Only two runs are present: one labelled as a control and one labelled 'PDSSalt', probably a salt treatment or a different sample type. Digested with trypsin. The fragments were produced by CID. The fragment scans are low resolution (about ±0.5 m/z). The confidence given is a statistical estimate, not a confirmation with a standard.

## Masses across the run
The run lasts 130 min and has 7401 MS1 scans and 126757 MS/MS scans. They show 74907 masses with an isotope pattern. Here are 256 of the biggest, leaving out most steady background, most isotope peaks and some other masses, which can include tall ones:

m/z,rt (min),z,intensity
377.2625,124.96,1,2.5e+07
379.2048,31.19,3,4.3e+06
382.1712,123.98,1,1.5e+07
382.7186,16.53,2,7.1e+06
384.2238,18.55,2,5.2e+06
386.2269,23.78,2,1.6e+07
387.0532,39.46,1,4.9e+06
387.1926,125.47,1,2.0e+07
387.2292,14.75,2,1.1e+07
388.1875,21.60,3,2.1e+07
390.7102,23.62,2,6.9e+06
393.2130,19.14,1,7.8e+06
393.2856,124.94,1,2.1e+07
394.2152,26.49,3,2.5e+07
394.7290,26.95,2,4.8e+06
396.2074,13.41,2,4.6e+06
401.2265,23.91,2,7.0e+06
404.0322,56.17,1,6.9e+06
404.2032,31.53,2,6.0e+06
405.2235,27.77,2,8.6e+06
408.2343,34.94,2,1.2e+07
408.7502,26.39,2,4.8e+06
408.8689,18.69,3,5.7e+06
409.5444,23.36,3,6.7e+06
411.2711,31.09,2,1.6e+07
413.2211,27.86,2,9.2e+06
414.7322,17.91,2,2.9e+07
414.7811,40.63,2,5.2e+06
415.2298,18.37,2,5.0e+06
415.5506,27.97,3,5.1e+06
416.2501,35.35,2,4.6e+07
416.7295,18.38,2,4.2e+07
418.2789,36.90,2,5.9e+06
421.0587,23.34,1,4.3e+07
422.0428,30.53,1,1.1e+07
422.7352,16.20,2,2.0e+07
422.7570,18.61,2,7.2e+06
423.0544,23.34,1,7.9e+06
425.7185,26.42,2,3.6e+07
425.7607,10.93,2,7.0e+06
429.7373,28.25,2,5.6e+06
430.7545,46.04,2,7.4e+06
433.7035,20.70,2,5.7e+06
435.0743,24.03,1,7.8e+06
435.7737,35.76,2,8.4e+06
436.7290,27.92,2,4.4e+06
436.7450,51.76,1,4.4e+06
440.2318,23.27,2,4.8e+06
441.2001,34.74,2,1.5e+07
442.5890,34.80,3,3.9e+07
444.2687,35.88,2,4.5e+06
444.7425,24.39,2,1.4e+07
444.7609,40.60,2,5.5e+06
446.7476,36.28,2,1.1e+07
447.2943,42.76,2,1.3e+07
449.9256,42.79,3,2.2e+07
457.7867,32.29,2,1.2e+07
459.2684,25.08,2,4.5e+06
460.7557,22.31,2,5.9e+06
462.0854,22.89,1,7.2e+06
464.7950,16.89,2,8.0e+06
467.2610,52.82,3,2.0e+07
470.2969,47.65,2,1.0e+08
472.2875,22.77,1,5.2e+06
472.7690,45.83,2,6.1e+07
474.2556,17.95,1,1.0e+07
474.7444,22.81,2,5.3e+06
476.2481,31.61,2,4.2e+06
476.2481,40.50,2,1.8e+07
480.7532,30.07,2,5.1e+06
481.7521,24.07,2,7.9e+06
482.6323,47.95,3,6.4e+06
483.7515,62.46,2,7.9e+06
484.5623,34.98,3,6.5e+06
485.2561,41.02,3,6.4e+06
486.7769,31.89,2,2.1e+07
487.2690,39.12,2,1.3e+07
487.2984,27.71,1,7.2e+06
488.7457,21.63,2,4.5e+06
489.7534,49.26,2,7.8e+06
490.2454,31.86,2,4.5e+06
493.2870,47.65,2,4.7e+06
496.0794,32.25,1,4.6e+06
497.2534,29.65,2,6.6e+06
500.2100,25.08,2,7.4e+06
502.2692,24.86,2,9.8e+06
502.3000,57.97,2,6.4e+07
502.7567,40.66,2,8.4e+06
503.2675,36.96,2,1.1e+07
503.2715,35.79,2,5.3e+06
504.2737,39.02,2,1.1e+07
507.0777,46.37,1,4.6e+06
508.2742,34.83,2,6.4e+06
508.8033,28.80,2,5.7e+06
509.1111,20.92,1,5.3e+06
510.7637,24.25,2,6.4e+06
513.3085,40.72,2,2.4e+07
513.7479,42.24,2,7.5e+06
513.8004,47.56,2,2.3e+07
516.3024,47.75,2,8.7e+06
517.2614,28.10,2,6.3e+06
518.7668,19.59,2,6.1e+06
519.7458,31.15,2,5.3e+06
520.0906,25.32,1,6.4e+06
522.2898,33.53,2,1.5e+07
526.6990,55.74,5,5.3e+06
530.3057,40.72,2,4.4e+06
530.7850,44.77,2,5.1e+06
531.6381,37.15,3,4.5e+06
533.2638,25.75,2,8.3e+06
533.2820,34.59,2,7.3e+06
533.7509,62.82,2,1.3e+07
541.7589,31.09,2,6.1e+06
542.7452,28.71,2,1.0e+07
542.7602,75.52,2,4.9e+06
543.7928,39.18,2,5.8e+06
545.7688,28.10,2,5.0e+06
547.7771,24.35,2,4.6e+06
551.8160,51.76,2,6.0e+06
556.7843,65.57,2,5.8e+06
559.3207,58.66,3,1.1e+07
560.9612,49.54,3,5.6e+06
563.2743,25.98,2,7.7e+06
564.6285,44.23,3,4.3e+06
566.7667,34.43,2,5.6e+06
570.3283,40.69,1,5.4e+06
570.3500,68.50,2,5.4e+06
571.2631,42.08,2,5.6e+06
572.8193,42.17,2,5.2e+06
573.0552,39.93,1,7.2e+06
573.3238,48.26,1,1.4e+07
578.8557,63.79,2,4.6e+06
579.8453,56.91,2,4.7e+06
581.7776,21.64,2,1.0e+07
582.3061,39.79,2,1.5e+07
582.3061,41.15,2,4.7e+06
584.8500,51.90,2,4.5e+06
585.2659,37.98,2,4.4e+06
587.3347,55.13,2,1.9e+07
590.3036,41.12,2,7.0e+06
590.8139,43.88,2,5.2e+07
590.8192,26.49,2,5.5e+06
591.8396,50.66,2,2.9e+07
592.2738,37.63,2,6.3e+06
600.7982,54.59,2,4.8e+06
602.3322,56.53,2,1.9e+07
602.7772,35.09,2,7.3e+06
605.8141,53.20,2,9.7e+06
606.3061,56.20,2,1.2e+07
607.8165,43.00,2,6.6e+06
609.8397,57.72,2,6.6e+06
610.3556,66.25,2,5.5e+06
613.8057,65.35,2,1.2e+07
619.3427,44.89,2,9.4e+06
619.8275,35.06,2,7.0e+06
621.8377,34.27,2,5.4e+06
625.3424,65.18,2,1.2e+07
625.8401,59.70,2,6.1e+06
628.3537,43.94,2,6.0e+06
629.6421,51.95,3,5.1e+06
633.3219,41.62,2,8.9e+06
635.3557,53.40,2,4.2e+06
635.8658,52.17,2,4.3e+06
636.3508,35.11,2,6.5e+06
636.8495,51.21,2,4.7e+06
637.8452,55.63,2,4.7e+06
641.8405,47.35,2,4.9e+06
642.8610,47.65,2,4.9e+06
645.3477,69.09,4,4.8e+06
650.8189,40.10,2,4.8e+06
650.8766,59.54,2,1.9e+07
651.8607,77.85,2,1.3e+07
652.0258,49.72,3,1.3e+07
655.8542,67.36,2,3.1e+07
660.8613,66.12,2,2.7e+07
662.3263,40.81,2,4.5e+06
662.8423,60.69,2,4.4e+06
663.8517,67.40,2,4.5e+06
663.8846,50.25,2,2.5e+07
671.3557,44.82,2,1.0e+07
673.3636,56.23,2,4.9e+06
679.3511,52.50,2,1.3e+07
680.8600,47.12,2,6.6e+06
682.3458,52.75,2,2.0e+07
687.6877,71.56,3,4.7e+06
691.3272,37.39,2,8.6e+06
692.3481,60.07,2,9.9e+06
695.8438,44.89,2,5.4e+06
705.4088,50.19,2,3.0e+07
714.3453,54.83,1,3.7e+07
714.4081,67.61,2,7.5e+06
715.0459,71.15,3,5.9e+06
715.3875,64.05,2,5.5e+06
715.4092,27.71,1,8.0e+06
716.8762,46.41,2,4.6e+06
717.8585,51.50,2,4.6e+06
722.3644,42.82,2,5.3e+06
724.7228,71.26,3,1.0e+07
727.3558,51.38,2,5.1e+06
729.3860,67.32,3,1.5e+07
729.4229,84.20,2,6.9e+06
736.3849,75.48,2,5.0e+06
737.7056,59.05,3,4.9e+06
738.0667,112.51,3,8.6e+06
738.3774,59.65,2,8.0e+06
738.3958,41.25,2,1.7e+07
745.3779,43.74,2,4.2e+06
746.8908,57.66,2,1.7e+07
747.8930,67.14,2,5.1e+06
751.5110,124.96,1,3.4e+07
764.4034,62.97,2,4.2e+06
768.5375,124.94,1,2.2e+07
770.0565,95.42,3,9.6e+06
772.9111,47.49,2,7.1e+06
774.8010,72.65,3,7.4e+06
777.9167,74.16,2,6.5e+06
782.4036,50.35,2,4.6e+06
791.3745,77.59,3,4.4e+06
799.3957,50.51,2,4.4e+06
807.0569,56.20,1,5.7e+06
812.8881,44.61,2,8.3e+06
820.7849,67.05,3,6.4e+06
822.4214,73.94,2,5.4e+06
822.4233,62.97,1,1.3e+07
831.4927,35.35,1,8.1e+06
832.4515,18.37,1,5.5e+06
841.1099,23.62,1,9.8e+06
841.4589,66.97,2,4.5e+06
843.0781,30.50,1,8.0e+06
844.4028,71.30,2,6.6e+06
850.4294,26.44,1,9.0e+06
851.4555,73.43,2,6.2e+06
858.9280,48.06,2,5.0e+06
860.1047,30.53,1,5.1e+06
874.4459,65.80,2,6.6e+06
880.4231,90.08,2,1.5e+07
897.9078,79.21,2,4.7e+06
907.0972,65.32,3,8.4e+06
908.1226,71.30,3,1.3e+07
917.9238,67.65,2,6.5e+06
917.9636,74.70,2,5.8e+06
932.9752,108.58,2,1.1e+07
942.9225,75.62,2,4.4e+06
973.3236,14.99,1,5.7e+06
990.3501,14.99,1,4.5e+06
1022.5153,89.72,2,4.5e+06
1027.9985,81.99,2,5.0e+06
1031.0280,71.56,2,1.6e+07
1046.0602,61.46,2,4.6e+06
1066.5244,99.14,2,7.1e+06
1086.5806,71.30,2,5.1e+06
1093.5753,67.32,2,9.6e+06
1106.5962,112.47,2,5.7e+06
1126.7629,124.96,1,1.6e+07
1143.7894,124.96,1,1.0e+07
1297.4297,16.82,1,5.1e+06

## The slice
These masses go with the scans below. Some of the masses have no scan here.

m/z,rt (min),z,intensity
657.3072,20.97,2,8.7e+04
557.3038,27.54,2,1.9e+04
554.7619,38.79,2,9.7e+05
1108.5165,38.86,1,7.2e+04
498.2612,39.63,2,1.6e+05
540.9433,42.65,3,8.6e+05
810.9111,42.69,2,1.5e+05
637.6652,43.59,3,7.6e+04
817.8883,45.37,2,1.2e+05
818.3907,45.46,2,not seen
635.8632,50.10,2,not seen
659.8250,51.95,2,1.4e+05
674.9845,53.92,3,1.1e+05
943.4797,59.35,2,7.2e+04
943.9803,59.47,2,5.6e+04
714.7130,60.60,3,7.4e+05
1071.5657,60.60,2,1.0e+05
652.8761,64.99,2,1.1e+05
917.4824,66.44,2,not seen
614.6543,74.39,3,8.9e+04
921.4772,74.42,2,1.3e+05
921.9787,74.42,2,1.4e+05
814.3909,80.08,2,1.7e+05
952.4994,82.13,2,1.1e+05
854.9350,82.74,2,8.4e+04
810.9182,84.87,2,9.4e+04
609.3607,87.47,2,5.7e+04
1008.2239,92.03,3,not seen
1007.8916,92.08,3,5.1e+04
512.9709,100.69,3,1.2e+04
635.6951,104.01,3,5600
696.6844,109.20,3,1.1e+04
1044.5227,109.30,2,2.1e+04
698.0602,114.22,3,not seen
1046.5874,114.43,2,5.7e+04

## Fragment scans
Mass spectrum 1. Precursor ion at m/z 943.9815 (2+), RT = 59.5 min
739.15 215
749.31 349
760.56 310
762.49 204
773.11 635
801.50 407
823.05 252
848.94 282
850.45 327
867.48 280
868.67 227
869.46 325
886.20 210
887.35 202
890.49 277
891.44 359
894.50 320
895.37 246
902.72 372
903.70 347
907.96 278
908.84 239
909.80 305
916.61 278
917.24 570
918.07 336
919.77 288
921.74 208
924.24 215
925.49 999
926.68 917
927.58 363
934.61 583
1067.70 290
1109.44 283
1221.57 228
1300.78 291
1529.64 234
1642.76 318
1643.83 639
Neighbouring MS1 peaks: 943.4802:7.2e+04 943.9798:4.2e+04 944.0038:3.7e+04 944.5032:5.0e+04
Assignments: {"y7": 867.48, "y10 +LLQ": 1221.57, "b8": 891.44, "b13": 1529.64, "b14 +I": 1642.76, "precursor-H2O^2": 934.61}
Sequence: SLAETYLLQEEHDIPK via the M+1 peak
Conf.: tentative, 55%
Other contenders: other (tentative, 45%)

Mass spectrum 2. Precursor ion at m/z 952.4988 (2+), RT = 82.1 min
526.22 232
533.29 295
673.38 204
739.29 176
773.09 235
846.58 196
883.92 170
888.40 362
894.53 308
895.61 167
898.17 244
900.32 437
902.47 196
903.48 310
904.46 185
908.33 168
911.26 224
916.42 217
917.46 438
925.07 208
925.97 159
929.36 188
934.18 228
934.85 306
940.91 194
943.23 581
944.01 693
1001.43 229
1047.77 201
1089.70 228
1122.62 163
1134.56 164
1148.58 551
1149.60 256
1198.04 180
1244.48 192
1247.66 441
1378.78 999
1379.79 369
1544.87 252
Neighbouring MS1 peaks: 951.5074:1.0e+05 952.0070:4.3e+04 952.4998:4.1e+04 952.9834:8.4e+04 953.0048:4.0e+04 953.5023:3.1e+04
Assignments: {"y7": 673.38, "y9 +NI": 900.32, "y10 +F": 1047.77, "y11 +S": 1134.56, "y13 +PF": 1378.78, "y16^2 +GQQ": 846.58, "b5": 526.22, "precursor-H2O^2": 943.23, "y13 isotope": 1379.79}
Sequence: DPGQQPFSFNIGLGSVIK
Conf.: fairly confident, 90%
Other contenders: none in contention

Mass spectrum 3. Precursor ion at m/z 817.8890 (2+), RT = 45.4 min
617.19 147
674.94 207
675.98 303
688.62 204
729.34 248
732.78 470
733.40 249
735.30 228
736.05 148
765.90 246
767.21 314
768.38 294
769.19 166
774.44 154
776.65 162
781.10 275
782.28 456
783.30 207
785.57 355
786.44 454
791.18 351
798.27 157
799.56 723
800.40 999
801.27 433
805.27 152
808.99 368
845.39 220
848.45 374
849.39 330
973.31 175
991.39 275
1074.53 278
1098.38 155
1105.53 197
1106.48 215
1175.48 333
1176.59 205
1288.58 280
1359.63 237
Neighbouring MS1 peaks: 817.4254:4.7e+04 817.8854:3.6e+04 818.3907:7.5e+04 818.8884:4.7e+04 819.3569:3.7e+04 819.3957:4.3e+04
Assignments: {"y6": 774.44, "y7 +A": 845.39, "y8 +Q": 973.31, "y9 +T": 1074.53, "y10 +T": 1175.48, "y11 +L": 1288.58, "y12 +A": 1359.63, "precursor-H2O^2": 808.99, "y10 isotope": 1176.59}
Sequence: M[Oxidation]QALTTQAYDVYSK
Conf.: confident, 99%
Other contenders: none in contention

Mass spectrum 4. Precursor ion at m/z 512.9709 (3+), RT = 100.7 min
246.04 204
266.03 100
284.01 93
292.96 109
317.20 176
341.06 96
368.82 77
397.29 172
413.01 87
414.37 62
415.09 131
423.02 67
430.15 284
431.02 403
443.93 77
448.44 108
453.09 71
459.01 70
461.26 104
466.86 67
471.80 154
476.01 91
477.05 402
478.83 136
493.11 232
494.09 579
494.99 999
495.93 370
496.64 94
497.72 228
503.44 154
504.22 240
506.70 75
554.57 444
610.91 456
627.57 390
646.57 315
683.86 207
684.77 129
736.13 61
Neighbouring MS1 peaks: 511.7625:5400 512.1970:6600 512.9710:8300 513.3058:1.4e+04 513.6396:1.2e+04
Assignments: {"y2 +AR": 246.04, "y3 +A": 317.20, "y4 +L": 430.15, "y11^2": 627.57, "y12^2 +L": 683.86, "b3 +GIL": 284.01, "b7^2": 368.82, "b9^2 +EE": 497.72, "b10^2 +L": 554.57, "b11^2 +L": 610.91, "b12^2 +A": 646.57, "b3-H2O": 266.03}
Sequence: GILPEILEELLAAR
Conf.: fairly confident, 90%
Other contenders: none in contention

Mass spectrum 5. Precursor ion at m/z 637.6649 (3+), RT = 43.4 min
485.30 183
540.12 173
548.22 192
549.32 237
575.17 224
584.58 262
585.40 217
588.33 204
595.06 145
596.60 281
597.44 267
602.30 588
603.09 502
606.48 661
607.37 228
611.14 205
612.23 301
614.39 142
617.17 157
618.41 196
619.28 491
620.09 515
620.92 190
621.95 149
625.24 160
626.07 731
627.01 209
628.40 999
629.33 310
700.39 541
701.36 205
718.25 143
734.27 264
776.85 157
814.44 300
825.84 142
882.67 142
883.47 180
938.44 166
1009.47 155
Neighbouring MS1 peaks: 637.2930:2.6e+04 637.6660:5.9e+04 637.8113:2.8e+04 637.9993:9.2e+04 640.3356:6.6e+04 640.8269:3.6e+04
Assignments: {"y7": 700.39, "y8 +N": 814.44, "b6": 626.07, "b9^2 +TLE": 485.30, "b11^2 +GA": 549.32, "b12^2 +N": 606.48, "b15^2 +PAS": 734.27, "b17^2 +LA": 825.84, "b6 isotope": 627.01, "y7 isotope": 701.36}
Sequence: EGKPVDTLEGANPASLANK
Conf.: fairly confident, 90%
Other contenders: none in contention

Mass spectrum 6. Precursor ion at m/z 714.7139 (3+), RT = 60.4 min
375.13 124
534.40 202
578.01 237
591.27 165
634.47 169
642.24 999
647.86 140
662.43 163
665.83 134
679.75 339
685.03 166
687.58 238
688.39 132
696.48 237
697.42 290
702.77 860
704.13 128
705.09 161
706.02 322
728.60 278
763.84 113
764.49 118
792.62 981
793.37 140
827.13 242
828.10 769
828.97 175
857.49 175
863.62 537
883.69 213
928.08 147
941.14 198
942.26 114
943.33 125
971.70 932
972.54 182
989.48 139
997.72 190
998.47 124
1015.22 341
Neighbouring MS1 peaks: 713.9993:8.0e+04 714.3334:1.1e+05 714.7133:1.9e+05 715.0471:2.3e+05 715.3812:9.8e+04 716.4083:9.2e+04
Assignments: {"y7": 857.49, "y9^2 +PL": 534.40, "y12^2 +TIS": 685.03, "y13^2 +S": 728.60, "y14^2 +A": 763.84, "y15^2 +G": 792.62, "y16^2 +A": 828.10, "y17^2 +A": 863.62, "y18^2 +E": 928.08, "y19^2 +S": 971.70, "y20^2 +S": 1015.22, "b20^2": 998.47, "b20-H2O^2": 989.48, "y10^2 or b13-H2O^2": 578.01, "y11^2 or b14-H2O^2": 634.47}
Sequence: ISSEAAGASTISPLPHMFVVK
Conf.: confident, 99%
Other contenders: none in contention

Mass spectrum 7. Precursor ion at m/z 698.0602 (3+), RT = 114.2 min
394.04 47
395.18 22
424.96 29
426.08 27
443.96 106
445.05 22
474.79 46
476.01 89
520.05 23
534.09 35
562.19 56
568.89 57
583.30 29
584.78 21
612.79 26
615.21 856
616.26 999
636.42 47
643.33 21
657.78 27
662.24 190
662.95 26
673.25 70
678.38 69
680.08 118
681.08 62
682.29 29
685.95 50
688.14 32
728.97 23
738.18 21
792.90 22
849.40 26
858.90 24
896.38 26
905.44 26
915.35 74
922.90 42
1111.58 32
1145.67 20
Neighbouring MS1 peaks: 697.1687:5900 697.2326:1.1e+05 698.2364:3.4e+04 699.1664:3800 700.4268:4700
Assignments: {"y6": 678.38, "y9^2 +GNV": 474.79, "y14^2": 738.18, "y16^2 +EL": 858.90, "b15^2": 792.90}
Sequence: DFLELSNLLVGNVGLIFTK
Conf.: fairly confident, 90%
Other contenders: none in contention

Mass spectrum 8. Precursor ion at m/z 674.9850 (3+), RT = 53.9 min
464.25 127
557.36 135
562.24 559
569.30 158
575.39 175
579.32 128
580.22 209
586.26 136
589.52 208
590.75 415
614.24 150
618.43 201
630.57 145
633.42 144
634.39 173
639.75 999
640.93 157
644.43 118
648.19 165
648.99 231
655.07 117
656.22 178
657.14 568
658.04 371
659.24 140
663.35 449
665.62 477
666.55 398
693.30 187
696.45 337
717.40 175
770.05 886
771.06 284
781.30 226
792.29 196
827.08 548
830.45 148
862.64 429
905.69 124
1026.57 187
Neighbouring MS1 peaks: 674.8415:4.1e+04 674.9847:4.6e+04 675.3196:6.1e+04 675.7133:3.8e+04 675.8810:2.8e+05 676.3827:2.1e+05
Assignments: {"y4": 464.25, "y5 +D": 579.32, "y11^2": 618.43, "y12^2 +R": 696.45, "y13^2 +F": 770.05, "y14^2 +N": 827.08, "y15^2 +A": 862.64, "b6-H2O": 614.24}
Sequence: EGIANFRPSDEDLDYPGK
Conf.: confident, 99%
Other contenders: none in contention

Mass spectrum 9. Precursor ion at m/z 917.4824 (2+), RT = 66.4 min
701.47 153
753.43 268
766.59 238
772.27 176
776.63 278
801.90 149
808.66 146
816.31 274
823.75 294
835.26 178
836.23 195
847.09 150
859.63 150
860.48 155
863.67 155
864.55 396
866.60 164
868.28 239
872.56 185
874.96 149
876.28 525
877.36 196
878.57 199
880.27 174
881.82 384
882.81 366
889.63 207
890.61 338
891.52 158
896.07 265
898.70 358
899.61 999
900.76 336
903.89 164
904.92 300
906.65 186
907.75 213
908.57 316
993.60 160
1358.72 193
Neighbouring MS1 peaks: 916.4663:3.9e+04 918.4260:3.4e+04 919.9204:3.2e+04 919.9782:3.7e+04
Assignments: {"y6": 701.47, "y7 +A": 772.27, "y13": 1358.72, "y16^2 +PTY": 860.48, "precursor-H2O^2": 908.57}
Sequence: NPTYVTADSLAIEALQK
Conf.: fairly confident, 90%
Other contenders: none in contention

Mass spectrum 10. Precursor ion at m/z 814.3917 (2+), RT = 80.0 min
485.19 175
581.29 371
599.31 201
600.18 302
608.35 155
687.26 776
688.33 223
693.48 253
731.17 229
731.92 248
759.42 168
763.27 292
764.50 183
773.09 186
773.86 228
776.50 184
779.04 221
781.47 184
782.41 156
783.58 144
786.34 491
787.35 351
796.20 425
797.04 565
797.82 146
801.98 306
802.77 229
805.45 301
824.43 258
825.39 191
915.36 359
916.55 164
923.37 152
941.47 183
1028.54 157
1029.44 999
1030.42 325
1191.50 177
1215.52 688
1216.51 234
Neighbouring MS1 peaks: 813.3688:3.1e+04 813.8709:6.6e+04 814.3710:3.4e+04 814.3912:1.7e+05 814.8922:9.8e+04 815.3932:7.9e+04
Assignments: {"y3 +FYR": 485.19, "y4 +D": 600.18, "y5 +S": 687.26, "y6 +V": 786.34, "y7 +E": 915.36, "y8 +N": 1029.44, "y9 +W": 1215.52, "y9^2": 608.35, "y11^2 +GL": 693.48, "b5": 599.31, "b8 +NEV": 941.47, "b9 +S": 1028.54, "b5-H2O": 581.29, "b7-H2O": 824.43, "b8-H2O": 923.37, "precursor-H2O^2": 805.45, "y5 isotope": 688.33, "y7 isotope": 916.55, "y8 isotope": 1030.42, "y9 isotope": 1216.51}
Sequence: ELGLWNEVSDFYR
Conf.: confident, 99%
Other contenders: none in contention

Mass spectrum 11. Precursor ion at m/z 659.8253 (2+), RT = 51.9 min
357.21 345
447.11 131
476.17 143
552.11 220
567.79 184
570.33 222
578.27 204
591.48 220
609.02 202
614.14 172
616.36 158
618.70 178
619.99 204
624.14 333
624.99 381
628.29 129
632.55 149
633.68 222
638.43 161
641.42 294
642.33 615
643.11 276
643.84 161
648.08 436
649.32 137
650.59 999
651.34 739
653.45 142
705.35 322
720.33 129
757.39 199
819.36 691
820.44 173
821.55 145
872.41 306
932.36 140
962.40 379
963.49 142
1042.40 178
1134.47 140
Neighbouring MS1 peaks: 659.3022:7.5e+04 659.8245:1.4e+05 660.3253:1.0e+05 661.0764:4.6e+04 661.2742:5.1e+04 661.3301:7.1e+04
Assignments: {"y4": 476.17, "y5 +D": 591.48, "y6 +G": 648.08, "y7 +G": 705.35, "y8 +N": 819.36, "y9 +L": 932.36, "y11 +DS": 1134.47, "y11^2": 567.79, "y12^2 +L": 624.14, "b6": 614.14, "b7-H2O": 653.45, "precursor-H2O^2": 650.59, "y8 isotope": 820.44}
Sequence: ALDSLNGGDLMGR
Conf.: confident, 99%
Other contenders: none in contention

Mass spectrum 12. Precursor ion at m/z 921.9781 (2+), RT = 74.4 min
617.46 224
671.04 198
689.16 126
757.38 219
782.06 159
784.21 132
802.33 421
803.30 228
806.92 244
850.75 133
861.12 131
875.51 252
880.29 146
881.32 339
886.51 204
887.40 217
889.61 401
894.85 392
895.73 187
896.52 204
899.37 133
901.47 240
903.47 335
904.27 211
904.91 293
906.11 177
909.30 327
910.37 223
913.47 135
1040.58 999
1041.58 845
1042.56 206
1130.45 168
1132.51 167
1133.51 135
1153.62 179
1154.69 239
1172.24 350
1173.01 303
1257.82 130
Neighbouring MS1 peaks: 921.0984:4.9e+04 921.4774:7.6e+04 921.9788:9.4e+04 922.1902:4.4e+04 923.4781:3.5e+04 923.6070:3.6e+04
Assignments: {"y7": 757.38, "y10 +PSV": 1040.58, "y11 +L": 1153.62, "b6": 689.16, "b7 +L": 802.33, "b8 +P": 899.37, "b7-H2O": 784.21, "b8-H2O": 881.32, "b7 isotope": 803.30}
Sequence: VEDESELPSVAVAVLER via the M+1 peak
Conf.: leaning, 65%
Other contenders: other (doubtful, 35%)

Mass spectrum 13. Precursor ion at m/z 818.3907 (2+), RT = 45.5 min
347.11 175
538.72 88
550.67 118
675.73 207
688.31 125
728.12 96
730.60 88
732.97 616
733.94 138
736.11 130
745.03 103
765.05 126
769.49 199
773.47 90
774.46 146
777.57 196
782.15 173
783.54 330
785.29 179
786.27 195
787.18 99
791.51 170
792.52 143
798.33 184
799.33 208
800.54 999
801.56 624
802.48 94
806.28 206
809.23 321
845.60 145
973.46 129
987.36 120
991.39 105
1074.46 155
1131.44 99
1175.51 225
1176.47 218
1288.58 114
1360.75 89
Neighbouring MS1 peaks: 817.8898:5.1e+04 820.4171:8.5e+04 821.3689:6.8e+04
Assignments: {"y6": 774.46, "y8 +QA": 973.46, "y9 +T": 1074.46, "y10 +T": 1175.51, "y11 +L": 1288.58, "b3 +M[Oxidation]QA": 347.11, "precursor-H2O^2": 809.23}
Sequence: M[Oxidation]QALTTQAYDVYSK via the M+1 peak
Conf.: fairly confident, 90%
Other contenders: none in contention

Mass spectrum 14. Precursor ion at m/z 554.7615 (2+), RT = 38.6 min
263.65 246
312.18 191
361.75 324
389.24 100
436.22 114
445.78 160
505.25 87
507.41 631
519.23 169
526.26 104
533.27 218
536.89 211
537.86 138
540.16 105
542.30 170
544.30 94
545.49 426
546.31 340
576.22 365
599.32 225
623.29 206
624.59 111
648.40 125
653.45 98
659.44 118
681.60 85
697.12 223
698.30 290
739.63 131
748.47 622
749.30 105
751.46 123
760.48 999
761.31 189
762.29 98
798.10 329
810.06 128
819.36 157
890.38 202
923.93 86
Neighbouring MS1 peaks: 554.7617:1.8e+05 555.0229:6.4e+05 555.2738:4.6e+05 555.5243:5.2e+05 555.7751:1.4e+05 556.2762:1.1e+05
Assignments: {"y4": 519.23, "y5 +G": 576.22, "y6 +W": 762.29, "y7 +G": 819.36, "y8 +A": 890.38, "y8^2": 445.78, "b5": 533.27, "a5": 505.25, "precursor-H2O^2": 545.49}
Sequence: AFAGWGTNER
Conf.: confident, 99%
Other contenders: none in contention

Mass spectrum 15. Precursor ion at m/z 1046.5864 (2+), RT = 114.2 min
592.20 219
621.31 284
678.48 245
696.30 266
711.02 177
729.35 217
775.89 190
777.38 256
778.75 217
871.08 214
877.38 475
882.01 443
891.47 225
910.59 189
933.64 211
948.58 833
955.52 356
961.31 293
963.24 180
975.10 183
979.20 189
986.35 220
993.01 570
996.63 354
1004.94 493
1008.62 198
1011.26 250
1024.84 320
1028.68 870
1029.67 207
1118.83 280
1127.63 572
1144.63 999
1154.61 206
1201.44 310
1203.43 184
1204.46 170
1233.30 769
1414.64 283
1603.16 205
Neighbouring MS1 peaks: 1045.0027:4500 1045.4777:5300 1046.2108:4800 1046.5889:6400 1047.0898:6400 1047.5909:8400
Assignments: {"y5": 621.31, "y6 +G": 678.48, "y7 +V": 777.38, "y8 +N": 891.47, "y9 +G": 948.58, "b10": 1144.63, "b11 +G": 1201.44, "b13 +NV": 1414.64}
Sequence: DFLELSNLLVGNVGLIFTK
Conf.: fairly confident, 90%
Other contenders: none in contention

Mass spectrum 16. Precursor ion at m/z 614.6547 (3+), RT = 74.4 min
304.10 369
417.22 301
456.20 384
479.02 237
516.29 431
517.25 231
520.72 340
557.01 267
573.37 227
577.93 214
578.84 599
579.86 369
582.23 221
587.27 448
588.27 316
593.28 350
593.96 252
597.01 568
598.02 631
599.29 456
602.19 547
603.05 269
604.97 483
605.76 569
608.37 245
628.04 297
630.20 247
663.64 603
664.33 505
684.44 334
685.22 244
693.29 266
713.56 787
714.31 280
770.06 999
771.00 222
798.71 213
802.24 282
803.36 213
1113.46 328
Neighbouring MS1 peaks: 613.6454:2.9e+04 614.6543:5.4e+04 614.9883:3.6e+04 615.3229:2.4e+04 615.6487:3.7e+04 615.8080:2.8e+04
Assignments: {"y2 +ER": 304.10, "y3 +L": 417.22, "y4 +V": 516.29, "y5 +A": 587.27, "y10^2": 520.72, "b7": 802.24, "b11^2": 578.84, "b13^2 +VA": 663.64, "b14^2 +V": 713.56, "b15^2 +L": 770.06}
Sequence: VEDESELPSVAVAVLER
Conf.: fairly confident, 90%
Other contenders: none in contention

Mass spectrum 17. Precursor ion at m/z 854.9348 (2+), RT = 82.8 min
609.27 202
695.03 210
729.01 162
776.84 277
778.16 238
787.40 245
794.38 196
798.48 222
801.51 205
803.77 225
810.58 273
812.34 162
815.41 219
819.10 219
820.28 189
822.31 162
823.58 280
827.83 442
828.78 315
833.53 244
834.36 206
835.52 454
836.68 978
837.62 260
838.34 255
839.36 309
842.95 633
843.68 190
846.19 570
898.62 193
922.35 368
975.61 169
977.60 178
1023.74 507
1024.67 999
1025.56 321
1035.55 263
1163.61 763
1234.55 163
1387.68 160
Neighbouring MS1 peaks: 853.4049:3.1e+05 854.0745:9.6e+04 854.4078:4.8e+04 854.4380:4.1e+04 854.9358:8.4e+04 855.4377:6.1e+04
Assignments: {"y5": 609.27, "y7 +NA": 794.38, "y8 +Q": 922.35, "y9 +L": 1035.55, "y10 +Q": 1163.61, "y11 +A": 1234.55, "b7": 787.40, "b13": 1387.68, "precursor-H2O^2": 846.19}
Sequence: VDIFAQLQNASEAFR
Conf.: confident, 99%
Other contenders: none in contention

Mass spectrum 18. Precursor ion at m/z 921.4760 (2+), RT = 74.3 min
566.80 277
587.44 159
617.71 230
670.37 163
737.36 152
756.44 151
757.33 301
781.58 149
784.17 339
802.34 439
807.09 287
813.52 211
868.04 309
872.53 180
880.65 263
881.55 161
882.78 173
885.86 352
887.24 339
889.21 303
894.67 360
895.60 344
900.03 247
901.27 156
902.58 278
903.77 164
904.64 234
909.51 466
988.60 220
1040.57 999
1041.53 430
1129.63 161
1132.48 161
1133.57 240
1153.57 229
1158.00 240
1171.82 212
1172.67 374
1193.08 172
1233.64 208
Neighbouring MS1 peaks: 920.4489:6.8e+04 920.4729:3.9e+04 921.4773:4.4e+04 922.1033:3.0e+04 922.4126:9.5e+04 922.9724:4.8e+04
Assignments: {"y5": 587.44, "y7 +AV": 757.33, "y10 +PSV": 1040.57, "y11 +L": 1153.57, "b7": 802.34, "b7-H2O": 784.17, "y10 isotope": 1041.53}
Sequence: VEDESELPSVAVAVLER
Conf.: fairly confident, 90%
Other contenders: none in contention

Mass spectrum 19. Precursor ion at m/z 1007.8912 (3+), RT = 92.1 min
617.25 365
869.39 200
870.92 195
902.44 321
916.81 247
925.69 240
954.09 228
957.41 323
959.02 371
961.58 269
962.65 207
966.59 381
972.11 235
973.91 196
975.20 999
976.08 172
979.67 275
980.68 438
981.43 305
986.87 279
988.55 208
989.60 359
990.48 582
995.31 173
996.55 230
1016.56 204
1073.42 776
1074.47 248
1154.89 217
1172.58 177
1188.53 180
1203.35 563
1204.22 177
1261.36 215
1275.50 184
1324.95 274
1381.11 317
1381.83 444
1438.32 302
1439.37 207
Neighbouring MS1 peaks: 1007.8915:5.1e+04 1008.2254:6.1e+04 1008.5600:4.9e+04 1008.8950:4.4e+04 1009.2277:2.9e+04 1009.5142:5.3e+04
Assignments: {"y5": 617.25, "y8 +DAV": 902.44, "y9 +N": 1016.56, "y10 +G": 1073.42, "y11 +V": 1172.58, "b16^2": 869.39, "b17^2 +L": 925.69, "b18^2 +V": 975.20, "b23^2": 1203.35, "b25^2 +DQ": 1324.95, "b26^2 +L": 1381.11, "b27^2 +N": 1438.32, "y10 isotope": 1074.47}
Sequence: LINLNKPDLVLFVGEALVGNDAVDQLNK
Conf.: fairly confident, 90%
Other contenders: none in contention

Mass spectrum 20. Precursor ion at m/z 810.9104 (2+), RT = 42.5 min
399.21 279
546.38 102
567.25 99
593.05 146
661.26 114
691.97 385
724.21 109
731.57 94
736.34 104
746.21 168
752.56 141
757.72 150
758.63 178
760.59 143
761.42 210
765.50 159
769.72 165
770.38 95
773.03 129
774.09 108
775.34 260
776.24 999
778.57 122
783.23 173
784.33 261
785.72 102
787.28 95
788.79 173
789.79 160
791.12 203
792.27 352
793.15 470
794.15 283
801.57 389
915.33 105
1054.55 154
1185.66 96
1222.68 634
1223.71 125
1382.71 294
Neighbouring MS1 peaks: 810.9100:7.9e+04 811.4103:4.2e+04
Assignments: {"y9": 1054.55, "y11 +PA": 1222.68, "y12 +C[Carbamidomethyl]": 1382.71, "y12^2": 691.97, "y13^2 +H": 760.59, "b3 +THC[Carbamidomethyl]": 399.21, "b5 +PA": 567.25, "precursor-H2O^2": 801.57, "y11 isotope": 1223.71}
Sequence: THC[Carbamidomethyl]PAPAEDIQILR
Conf.: confident, 99%
Other contenders: none in contention

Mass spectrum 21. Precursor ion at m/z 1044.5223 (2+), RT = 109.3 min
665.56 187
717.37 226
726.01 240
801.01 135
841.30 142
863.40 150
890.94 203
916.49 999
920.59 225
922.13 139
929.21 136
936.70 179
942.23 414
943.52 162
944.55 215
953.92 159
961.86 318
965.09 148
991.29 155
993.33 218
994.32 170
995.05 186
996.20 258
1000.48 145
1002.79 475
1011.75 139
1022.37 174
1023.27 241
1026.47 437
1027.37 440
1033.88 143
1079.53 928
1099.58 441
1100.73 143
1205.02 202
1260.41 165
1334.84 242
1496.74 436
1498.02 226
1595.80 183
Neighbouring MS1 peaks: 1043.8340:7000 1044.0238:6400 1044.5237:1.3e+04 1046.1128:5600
Assignments: {"y7": 717.37, "y9 +LL": 943.52, "y11 +GV": 1099.58, "y14 +YSF": 1496.74, "y15 +V": 1595.80, "b7": 841.30, "b9-H2O": 1027.37, "y11 isotope": 1100.73}
Sequence: ESC[Carbamidomethyl]DVYSFGVLLLELASGK via the M+1 peak
Conf.: leaning, 70%
Other contenders: other (doubtful, 30%)

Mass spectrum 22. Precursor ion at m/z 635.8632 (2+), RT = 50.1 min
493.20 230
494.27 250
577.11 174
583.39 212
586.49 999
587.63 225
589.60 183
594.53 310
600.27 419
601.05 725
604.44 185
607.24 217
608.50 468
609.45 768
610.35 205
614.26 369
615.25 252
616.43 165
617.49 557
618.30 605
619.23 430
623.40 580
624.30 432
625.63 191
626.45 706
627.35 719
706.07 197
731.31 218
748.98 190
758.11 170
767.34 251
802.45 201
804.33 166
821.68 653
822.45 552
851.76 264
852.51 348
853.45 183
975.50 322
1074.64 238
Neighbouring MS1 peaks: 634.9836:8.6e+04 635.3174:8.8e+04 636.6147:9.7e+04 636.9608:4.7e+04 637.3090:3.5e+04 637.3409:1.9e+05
Assignments: {"y9": 975.50, "y10 +V": 1074.64, "y11^2 +P": 586.49, "b6": 626.45, "b8 +LI": 852.51, "b8 isotope": 853.45}
Sequence: VPVGC[Carbamidomethyl]LLIQSGK
Conf.: confident, 99%
Other contenders: none in contention

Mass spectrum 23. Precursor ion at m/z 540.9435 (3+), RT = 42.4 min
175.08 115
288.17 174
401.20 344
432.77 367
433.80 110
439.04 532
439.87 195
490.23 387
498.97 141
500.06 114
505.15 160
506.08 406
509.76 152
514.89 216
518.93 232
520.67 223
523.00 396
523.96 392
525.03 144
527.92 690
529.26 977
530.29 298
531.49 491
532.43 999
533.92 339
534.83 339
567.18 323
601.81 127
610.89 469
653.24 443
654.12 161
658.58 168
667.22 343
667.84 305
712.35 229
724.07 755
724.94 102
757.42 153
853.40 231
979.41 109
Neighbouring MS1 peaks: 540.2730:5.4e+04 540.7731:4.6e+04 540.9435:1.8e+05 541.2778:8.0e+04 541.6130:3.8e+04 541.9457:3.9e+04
Assignments: {"y1 +R": 175.08, "y2 +L": 288.17, "y3 +I": 401.20, "y4 +Q": 529.26, "y6 +DI": 757.42, "y9^2 +PAE": 527.92, "b5": 567.18, "b8^2 +PAE": 432.77, "b9 +D": 979.41, "b9^2": 490.23, "b11^2 +IQ": 610.89, "b12^2 +I": 667.22, "b13^2 +L": 724.07, "y9-H2O^2": 518.93, "b11-H2O^2": 601.81, "precursor-H2O^3": 534.83, "y4 isotope": 530.29}
Sequence: THC[Carbamidomethyl]PAPAEDIQILR
Conf.: confident, 99%
Other contenders: none in contention

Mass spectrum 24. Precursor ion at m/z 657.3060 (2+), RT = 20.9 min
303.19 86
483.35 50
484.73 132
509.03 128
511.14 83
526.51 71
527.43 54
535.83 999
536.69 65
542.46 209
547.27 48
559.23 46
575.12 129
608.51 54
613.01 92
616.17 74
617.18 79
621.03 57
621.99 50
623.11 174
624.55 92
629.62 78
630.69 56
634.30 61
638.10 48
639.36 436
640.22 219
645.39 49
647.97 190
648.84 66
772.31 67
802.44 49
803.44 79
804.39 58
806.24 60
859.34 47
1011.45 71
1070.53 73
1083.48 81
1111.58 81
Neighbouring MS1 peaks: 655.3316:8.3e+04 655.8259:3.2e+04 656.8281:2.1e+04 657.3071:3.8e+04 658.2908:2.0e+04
Assignments: {"y2 +QR": 303.19, "y4 +ED": 547.27, "y7 +GPA": 772.31, "y8 +S": 859.34, "y10 +PN": 1070.53, "y10^2": 535.83, "b6": 542.46, "b11": 1011.45, "a12": 1111.58}
Sequence: SGVPNSGPAEDQR
Conf.: fairly confident, 90%
Other contenders: none in contention

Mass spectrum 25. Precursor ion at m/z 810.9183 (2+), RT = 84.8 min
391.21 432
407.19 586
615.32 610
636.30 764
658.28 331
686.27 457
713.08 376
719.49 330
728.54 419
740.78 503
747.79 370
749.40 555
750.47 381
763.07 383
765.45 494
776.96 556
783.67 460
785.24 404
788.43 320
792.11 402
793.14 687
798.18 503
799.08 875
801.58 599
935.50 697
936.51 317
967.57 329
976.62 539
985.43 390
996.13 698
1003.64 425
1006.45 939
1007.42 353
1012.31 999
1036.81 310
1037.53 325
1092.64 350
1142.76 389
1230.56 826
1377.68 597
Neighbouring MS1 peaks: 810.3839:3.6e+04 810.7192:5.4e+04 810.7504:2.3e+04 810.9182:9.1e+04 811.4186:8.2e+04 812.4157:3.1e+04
Assignments: {"y3 +FPK": 391.21, "y6 +GMG": 636.30, "y7 +L": 749.40, "y9 +SV": 935.50, "y10 +A": 1006.45, "b6": 615.32, "b7 +A": 686.27, "b10 +SVL": 985.43, "b13 +GMG": 1230.56, "b14 +F": 1377.68, "y9 isotope": 936.51, "y10 isotope": 1007.42}
Sequence: ASDLDIASVLGMGFPK
Conf.: fairly confident, 90%
Other contenders: none in contention

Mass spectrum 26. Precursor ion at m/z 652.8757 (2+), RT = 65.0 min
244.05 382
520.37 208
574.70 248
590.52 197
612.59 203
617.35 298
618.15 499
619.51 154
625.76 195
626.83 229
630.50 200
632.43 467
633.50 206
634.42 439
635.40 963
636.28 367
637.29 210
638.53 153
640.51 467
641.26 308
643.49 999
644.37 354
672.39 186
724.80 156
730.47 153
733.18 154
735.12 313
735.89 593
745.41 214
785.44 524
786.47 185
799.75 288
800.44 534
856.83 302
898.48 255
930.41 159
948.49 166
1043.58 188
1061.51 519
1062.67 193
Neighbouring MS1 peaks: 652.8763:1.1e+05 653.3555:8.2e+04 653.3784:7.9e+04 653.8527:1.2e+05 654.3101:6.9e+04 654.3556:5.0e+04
Assignments: {"y6": 672.39, "y7 +L": 785.44, "y8 +L": 898.48, "y9 +Y": 1061.51, "y10^2 +S": 574.70, "b5": 520.37, "b9": 948.49, "b9-H2O": 930.41, "y2 or b3": 244.05, "y9-H2O or b10-H2O": 1043.58, "precursor-H2O^2": 643.49, "y7 isotope": 786.47, "y9 isotope": 1062.67}
Sequence: VGSYLLDTVIPK
Conf.: confident, 99%
Other contenders: none in contention

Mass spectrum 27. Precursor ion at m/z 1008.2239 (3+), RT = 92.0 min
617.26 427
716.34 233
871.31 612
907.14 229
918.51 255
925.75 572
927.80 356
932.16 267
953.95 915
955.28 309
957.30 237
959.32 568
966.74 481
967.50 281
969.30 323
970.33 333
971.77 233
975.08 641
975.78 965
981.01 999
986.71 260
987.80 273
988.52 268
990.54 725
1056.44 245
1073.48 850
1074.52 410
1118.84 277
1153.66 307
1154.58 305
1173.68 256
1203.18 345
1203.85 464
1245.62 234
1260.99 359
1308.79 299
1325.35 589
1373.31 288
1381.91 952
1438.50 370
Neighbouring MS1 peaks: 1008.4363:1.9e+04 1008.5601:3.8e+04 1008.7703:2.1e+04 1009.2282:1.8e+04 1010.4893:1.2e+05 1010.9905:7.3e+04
Assignments: {"y5": 617.26, "y6 +V": 716.34, "y10": 1073.48, "y27^3": 970.33, "b17^2": 925.75, "b18^2 +V": 975.08, "b22^2": 1153.66, "b23^2 +V": 1203.18, "b24^2 +D": 1260.99, "b27^2 +QLN": 1438.50, "y10-NH3": 1056.44, "y10 isotope": 1074.52}
Sequence: LINLNKPDLVLFVGEALVGNDAVDQLNK via the M+1 peak
Conf.: tentative, 50%
Other contenders: LINLNKPDLVLFVGEALVGN[Deamidated]DAVDQLNK (doubtful, 10%); other (tentative, 40%)
The extra dalton could be deamidation or an isotope peak.

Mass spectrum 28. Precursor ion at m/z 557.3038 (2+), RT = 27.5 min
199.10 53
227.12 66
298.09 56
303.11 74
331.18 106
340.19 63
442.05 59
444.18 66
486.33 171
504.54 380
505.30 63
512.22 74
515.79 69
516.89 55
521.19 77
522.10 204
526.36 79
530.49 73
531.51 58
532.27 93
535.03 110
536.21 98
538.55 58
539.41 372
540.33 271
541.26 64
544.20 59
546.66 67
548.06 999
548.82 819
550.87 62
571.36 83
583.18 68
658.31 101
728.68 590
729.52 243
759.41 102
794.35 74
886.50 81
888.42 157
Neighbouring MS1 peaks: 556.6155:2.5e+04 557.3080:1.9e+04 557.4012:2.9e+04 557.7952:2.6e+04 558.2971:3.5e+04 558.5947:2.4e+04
Assignments: {"y3 +AGR": 303.11, "y5 +QL": 544.20, "y8 +VDQ": 886.50, "b4": 442.05, "y5-H2O": 526.36, "b7-NH3": 794.35, "precursor-H2O^2": 548.06}
Sequence: QVVDQQLAGR
Conf.: fairly confident, 90%
Other contenders: none in contention

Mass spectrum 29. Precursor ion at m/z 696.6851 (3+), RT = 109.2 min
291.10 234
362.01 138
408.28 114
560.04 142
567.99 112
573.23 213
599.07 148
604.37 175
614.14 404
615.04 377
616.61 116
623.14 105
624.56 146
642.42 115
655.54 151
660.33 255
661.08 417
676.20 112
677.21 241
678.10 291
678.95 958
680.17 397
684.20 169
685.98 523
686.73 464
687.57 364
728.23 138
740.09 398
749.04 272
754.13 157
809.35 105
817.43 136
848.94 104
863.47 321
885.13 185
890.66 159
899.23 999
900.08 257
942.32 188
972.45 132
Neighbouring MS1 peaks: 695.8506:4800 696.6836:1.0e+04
Assignments: {"y3 +SGK": 291.10, "y4 +A": 362.01, "y6 +EL": 604.37, "y14^2": 749.04, "b6": 754.13, "b12^2": 685.98, "b15^2 +LEL": 863.47, "b16^2 +A": 899.23, "b17^2 +S": 942.32, "b5-H2O or b10^2": 573.23}
Sequence: ESC[Carbamidomethyl]DVYSFGVLLLELASGK via the M+1 peak
Conf.: leaning, 80%
Other contenders: other (doubtful, 20%)

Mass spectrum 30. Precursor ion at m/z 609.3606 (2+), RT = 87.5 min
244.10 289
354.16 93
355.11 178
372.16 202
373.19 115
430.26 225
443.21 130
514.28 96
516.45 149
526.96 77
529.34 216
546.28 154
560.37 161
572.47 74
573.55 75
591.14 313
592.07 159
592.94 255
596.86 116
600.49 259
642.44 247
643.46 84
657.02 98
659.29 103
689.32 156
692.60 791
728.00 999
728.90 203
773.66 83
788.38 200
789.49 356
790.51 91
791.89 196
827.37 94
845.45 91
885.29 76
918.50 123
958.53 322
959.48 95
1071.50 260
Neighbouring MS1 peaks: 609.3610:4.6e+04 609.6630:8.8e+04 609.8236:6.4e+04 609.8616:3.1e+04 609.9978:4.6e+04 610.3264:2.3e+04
Assignments: {"y4": 430.26, "y5 +V": 529.34, "y6 +L": 642.44, "y7 +F": 789.49, "y8 +E": 918.50, "y9^2 +L": 516.45, "b6": 689.32, "b7 +V": 788.38, "b8 +G": 845.45, "b9 +L": 958.53, "b10 +L": 1071.50, "b8-H2O": 827.37, "precursor-H2O^2": 600.49, "y6 isotope": 643.46, "y7 isotope": 790.51, "b9 isotope": 959.48}
Sequence: ADLEFLVGLLK
Conf.: confident, 99%
Other contenders: none in contention

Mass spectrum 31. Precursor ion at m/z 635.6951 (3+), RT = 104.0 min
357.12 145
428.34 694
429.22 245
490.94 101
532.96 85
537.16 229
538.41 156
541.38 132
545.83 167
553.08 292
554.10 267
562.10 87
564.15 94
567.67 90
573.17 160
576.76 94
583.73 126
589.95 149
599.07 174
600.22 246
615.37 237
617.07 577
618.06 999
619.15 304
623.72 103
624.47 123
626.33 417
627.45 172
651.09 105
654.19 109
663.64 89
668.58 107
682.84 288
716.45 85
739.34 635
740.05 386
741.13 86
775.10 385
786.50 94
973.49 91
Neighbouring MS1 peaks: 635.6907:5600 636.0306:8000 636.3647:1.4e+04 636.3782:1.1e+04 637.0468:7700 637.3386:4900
Assignments: {"y3 +PLK": 357.12, "y4 +A": 428.34, "y5 +I": 541.38, "b9": 973.49, "b11^2 +DY": 626.33, "b12^2 +I": 682.84, "b13^2 +I": 739.34, "b14^2 +A": 775.10, "b7-NH3": 786.50, "y4 isotope": 429.22}
Sequence: QDVFSLLGIDYIIAPLK
Conf.: fairly confident, 90%
Other contenders: none in contention

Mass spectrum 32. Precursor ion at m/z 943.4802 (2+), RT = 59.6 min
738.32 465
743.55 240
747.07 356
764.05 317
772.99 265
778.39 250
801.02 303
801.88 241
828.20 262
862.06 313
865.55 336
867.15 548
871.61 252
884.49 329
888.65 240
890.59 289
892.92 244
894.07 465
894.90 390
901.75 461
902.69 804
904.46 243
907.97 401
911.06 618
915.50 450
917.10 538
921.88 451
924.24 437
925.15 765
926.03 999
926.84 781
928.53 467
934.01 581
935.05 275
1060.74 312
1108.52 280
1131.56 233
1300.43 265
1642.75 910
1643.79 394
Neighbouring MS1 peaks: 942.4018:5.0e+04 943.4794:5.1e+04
Assignments: {"y6": 738.32, "y7 +E": 867.15, "y9 +LQ": 1108.52, "y12^2 +TYL": 743.55, "b7": 778.39, "b14": 1642.75, "b10-NH3": 1131.56, "b14 isotope": 1643.79}
Sequence: SLAETYLLQEEHDIPK
Conf.: fairly confident, 90%
Other contenders: none in contention

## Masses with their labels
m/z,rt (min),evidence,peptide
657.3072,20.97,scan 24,SGVPNSGPAEDQR
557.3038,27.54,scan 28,QVVDQQLAGR
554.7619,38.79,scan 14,AFAGWGTNER
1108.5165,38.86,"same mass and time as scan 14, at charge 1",AFAGWGTNER
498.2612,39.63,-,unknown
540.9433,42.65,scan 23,THC[Carbamidomethyl]PAPAEDIQILR
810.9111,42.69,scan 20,THC[Carbamidomethyl]PAPAEDIQILR
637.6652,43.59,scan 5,EGKPVDTLEGANPASLANK
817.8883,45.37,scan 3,M[Oxidation]QALTTQAYDVYSK
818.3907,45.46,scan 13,M[Oxidation]QALTTQAYDVYSK via the M+1 peak
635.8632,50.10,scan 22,VPVGC[Carbamidomethyl]LLIQSGK
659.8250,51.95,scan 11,ALDSLNGGDLMGR
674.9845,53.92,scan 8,EGIANFRPSDEDLDYPGK
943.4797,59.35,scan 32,SLAETYLLQEEHDIPK
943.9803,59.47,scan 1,SLAETYLLQEEHDIPK via the M+1 peak (uncertain)
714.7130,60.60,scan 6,ISSEAAGASTISPLPHMFVVK
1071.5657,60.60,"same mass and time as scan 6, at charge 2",ISSEAAGASTISPLPHMFVVK
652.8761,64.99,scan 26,VGSYLLDTVIPK
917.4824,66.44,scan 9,NPTYVTADSLAIEALQK
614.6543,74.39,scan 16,VEDESELPSVAVAVLER
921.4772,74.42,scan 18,VEDESELPSVAVAVLER
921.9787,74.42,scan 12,VEDESELPSVAVAVLER via the M+1 peak (uncertain)
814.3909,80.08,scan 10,ELGLWNEVSDFYR
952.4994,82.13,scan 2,DPGQQPFSFNIGLGSVIK
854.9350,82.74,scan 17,VDIFAQLQNASEAFR
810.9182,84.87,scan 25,ASDLDIASVLGMGFPK
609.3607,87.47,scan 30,ADLEFLVGLLK
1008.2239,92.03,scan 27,LINLNKPDLVLFVGEALVGNDAVDQLNK via the M+1 peak (only a guess)
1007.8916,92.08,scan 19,LINLNKPDLVLFVGEALVGNDAVDQLNK
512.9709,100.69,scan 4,GILPEILEELLAAR
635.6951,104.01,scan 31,QDVFSLLGIDYIIAPLK
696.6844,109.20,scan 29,ESC[Carbamidomethyl]DVYSFGVLLLELASGK via the M+1 peak (uncertain)
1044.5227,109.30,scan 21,ESC[Carbamidomethyl]DVYSFGVLLLELASGK via the M+1 peak (uncertain)
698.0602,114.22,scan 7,DFLELSNLLVGNVGLIFTK
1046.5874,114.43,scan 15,DFLELSNLLVGNVGLIFTK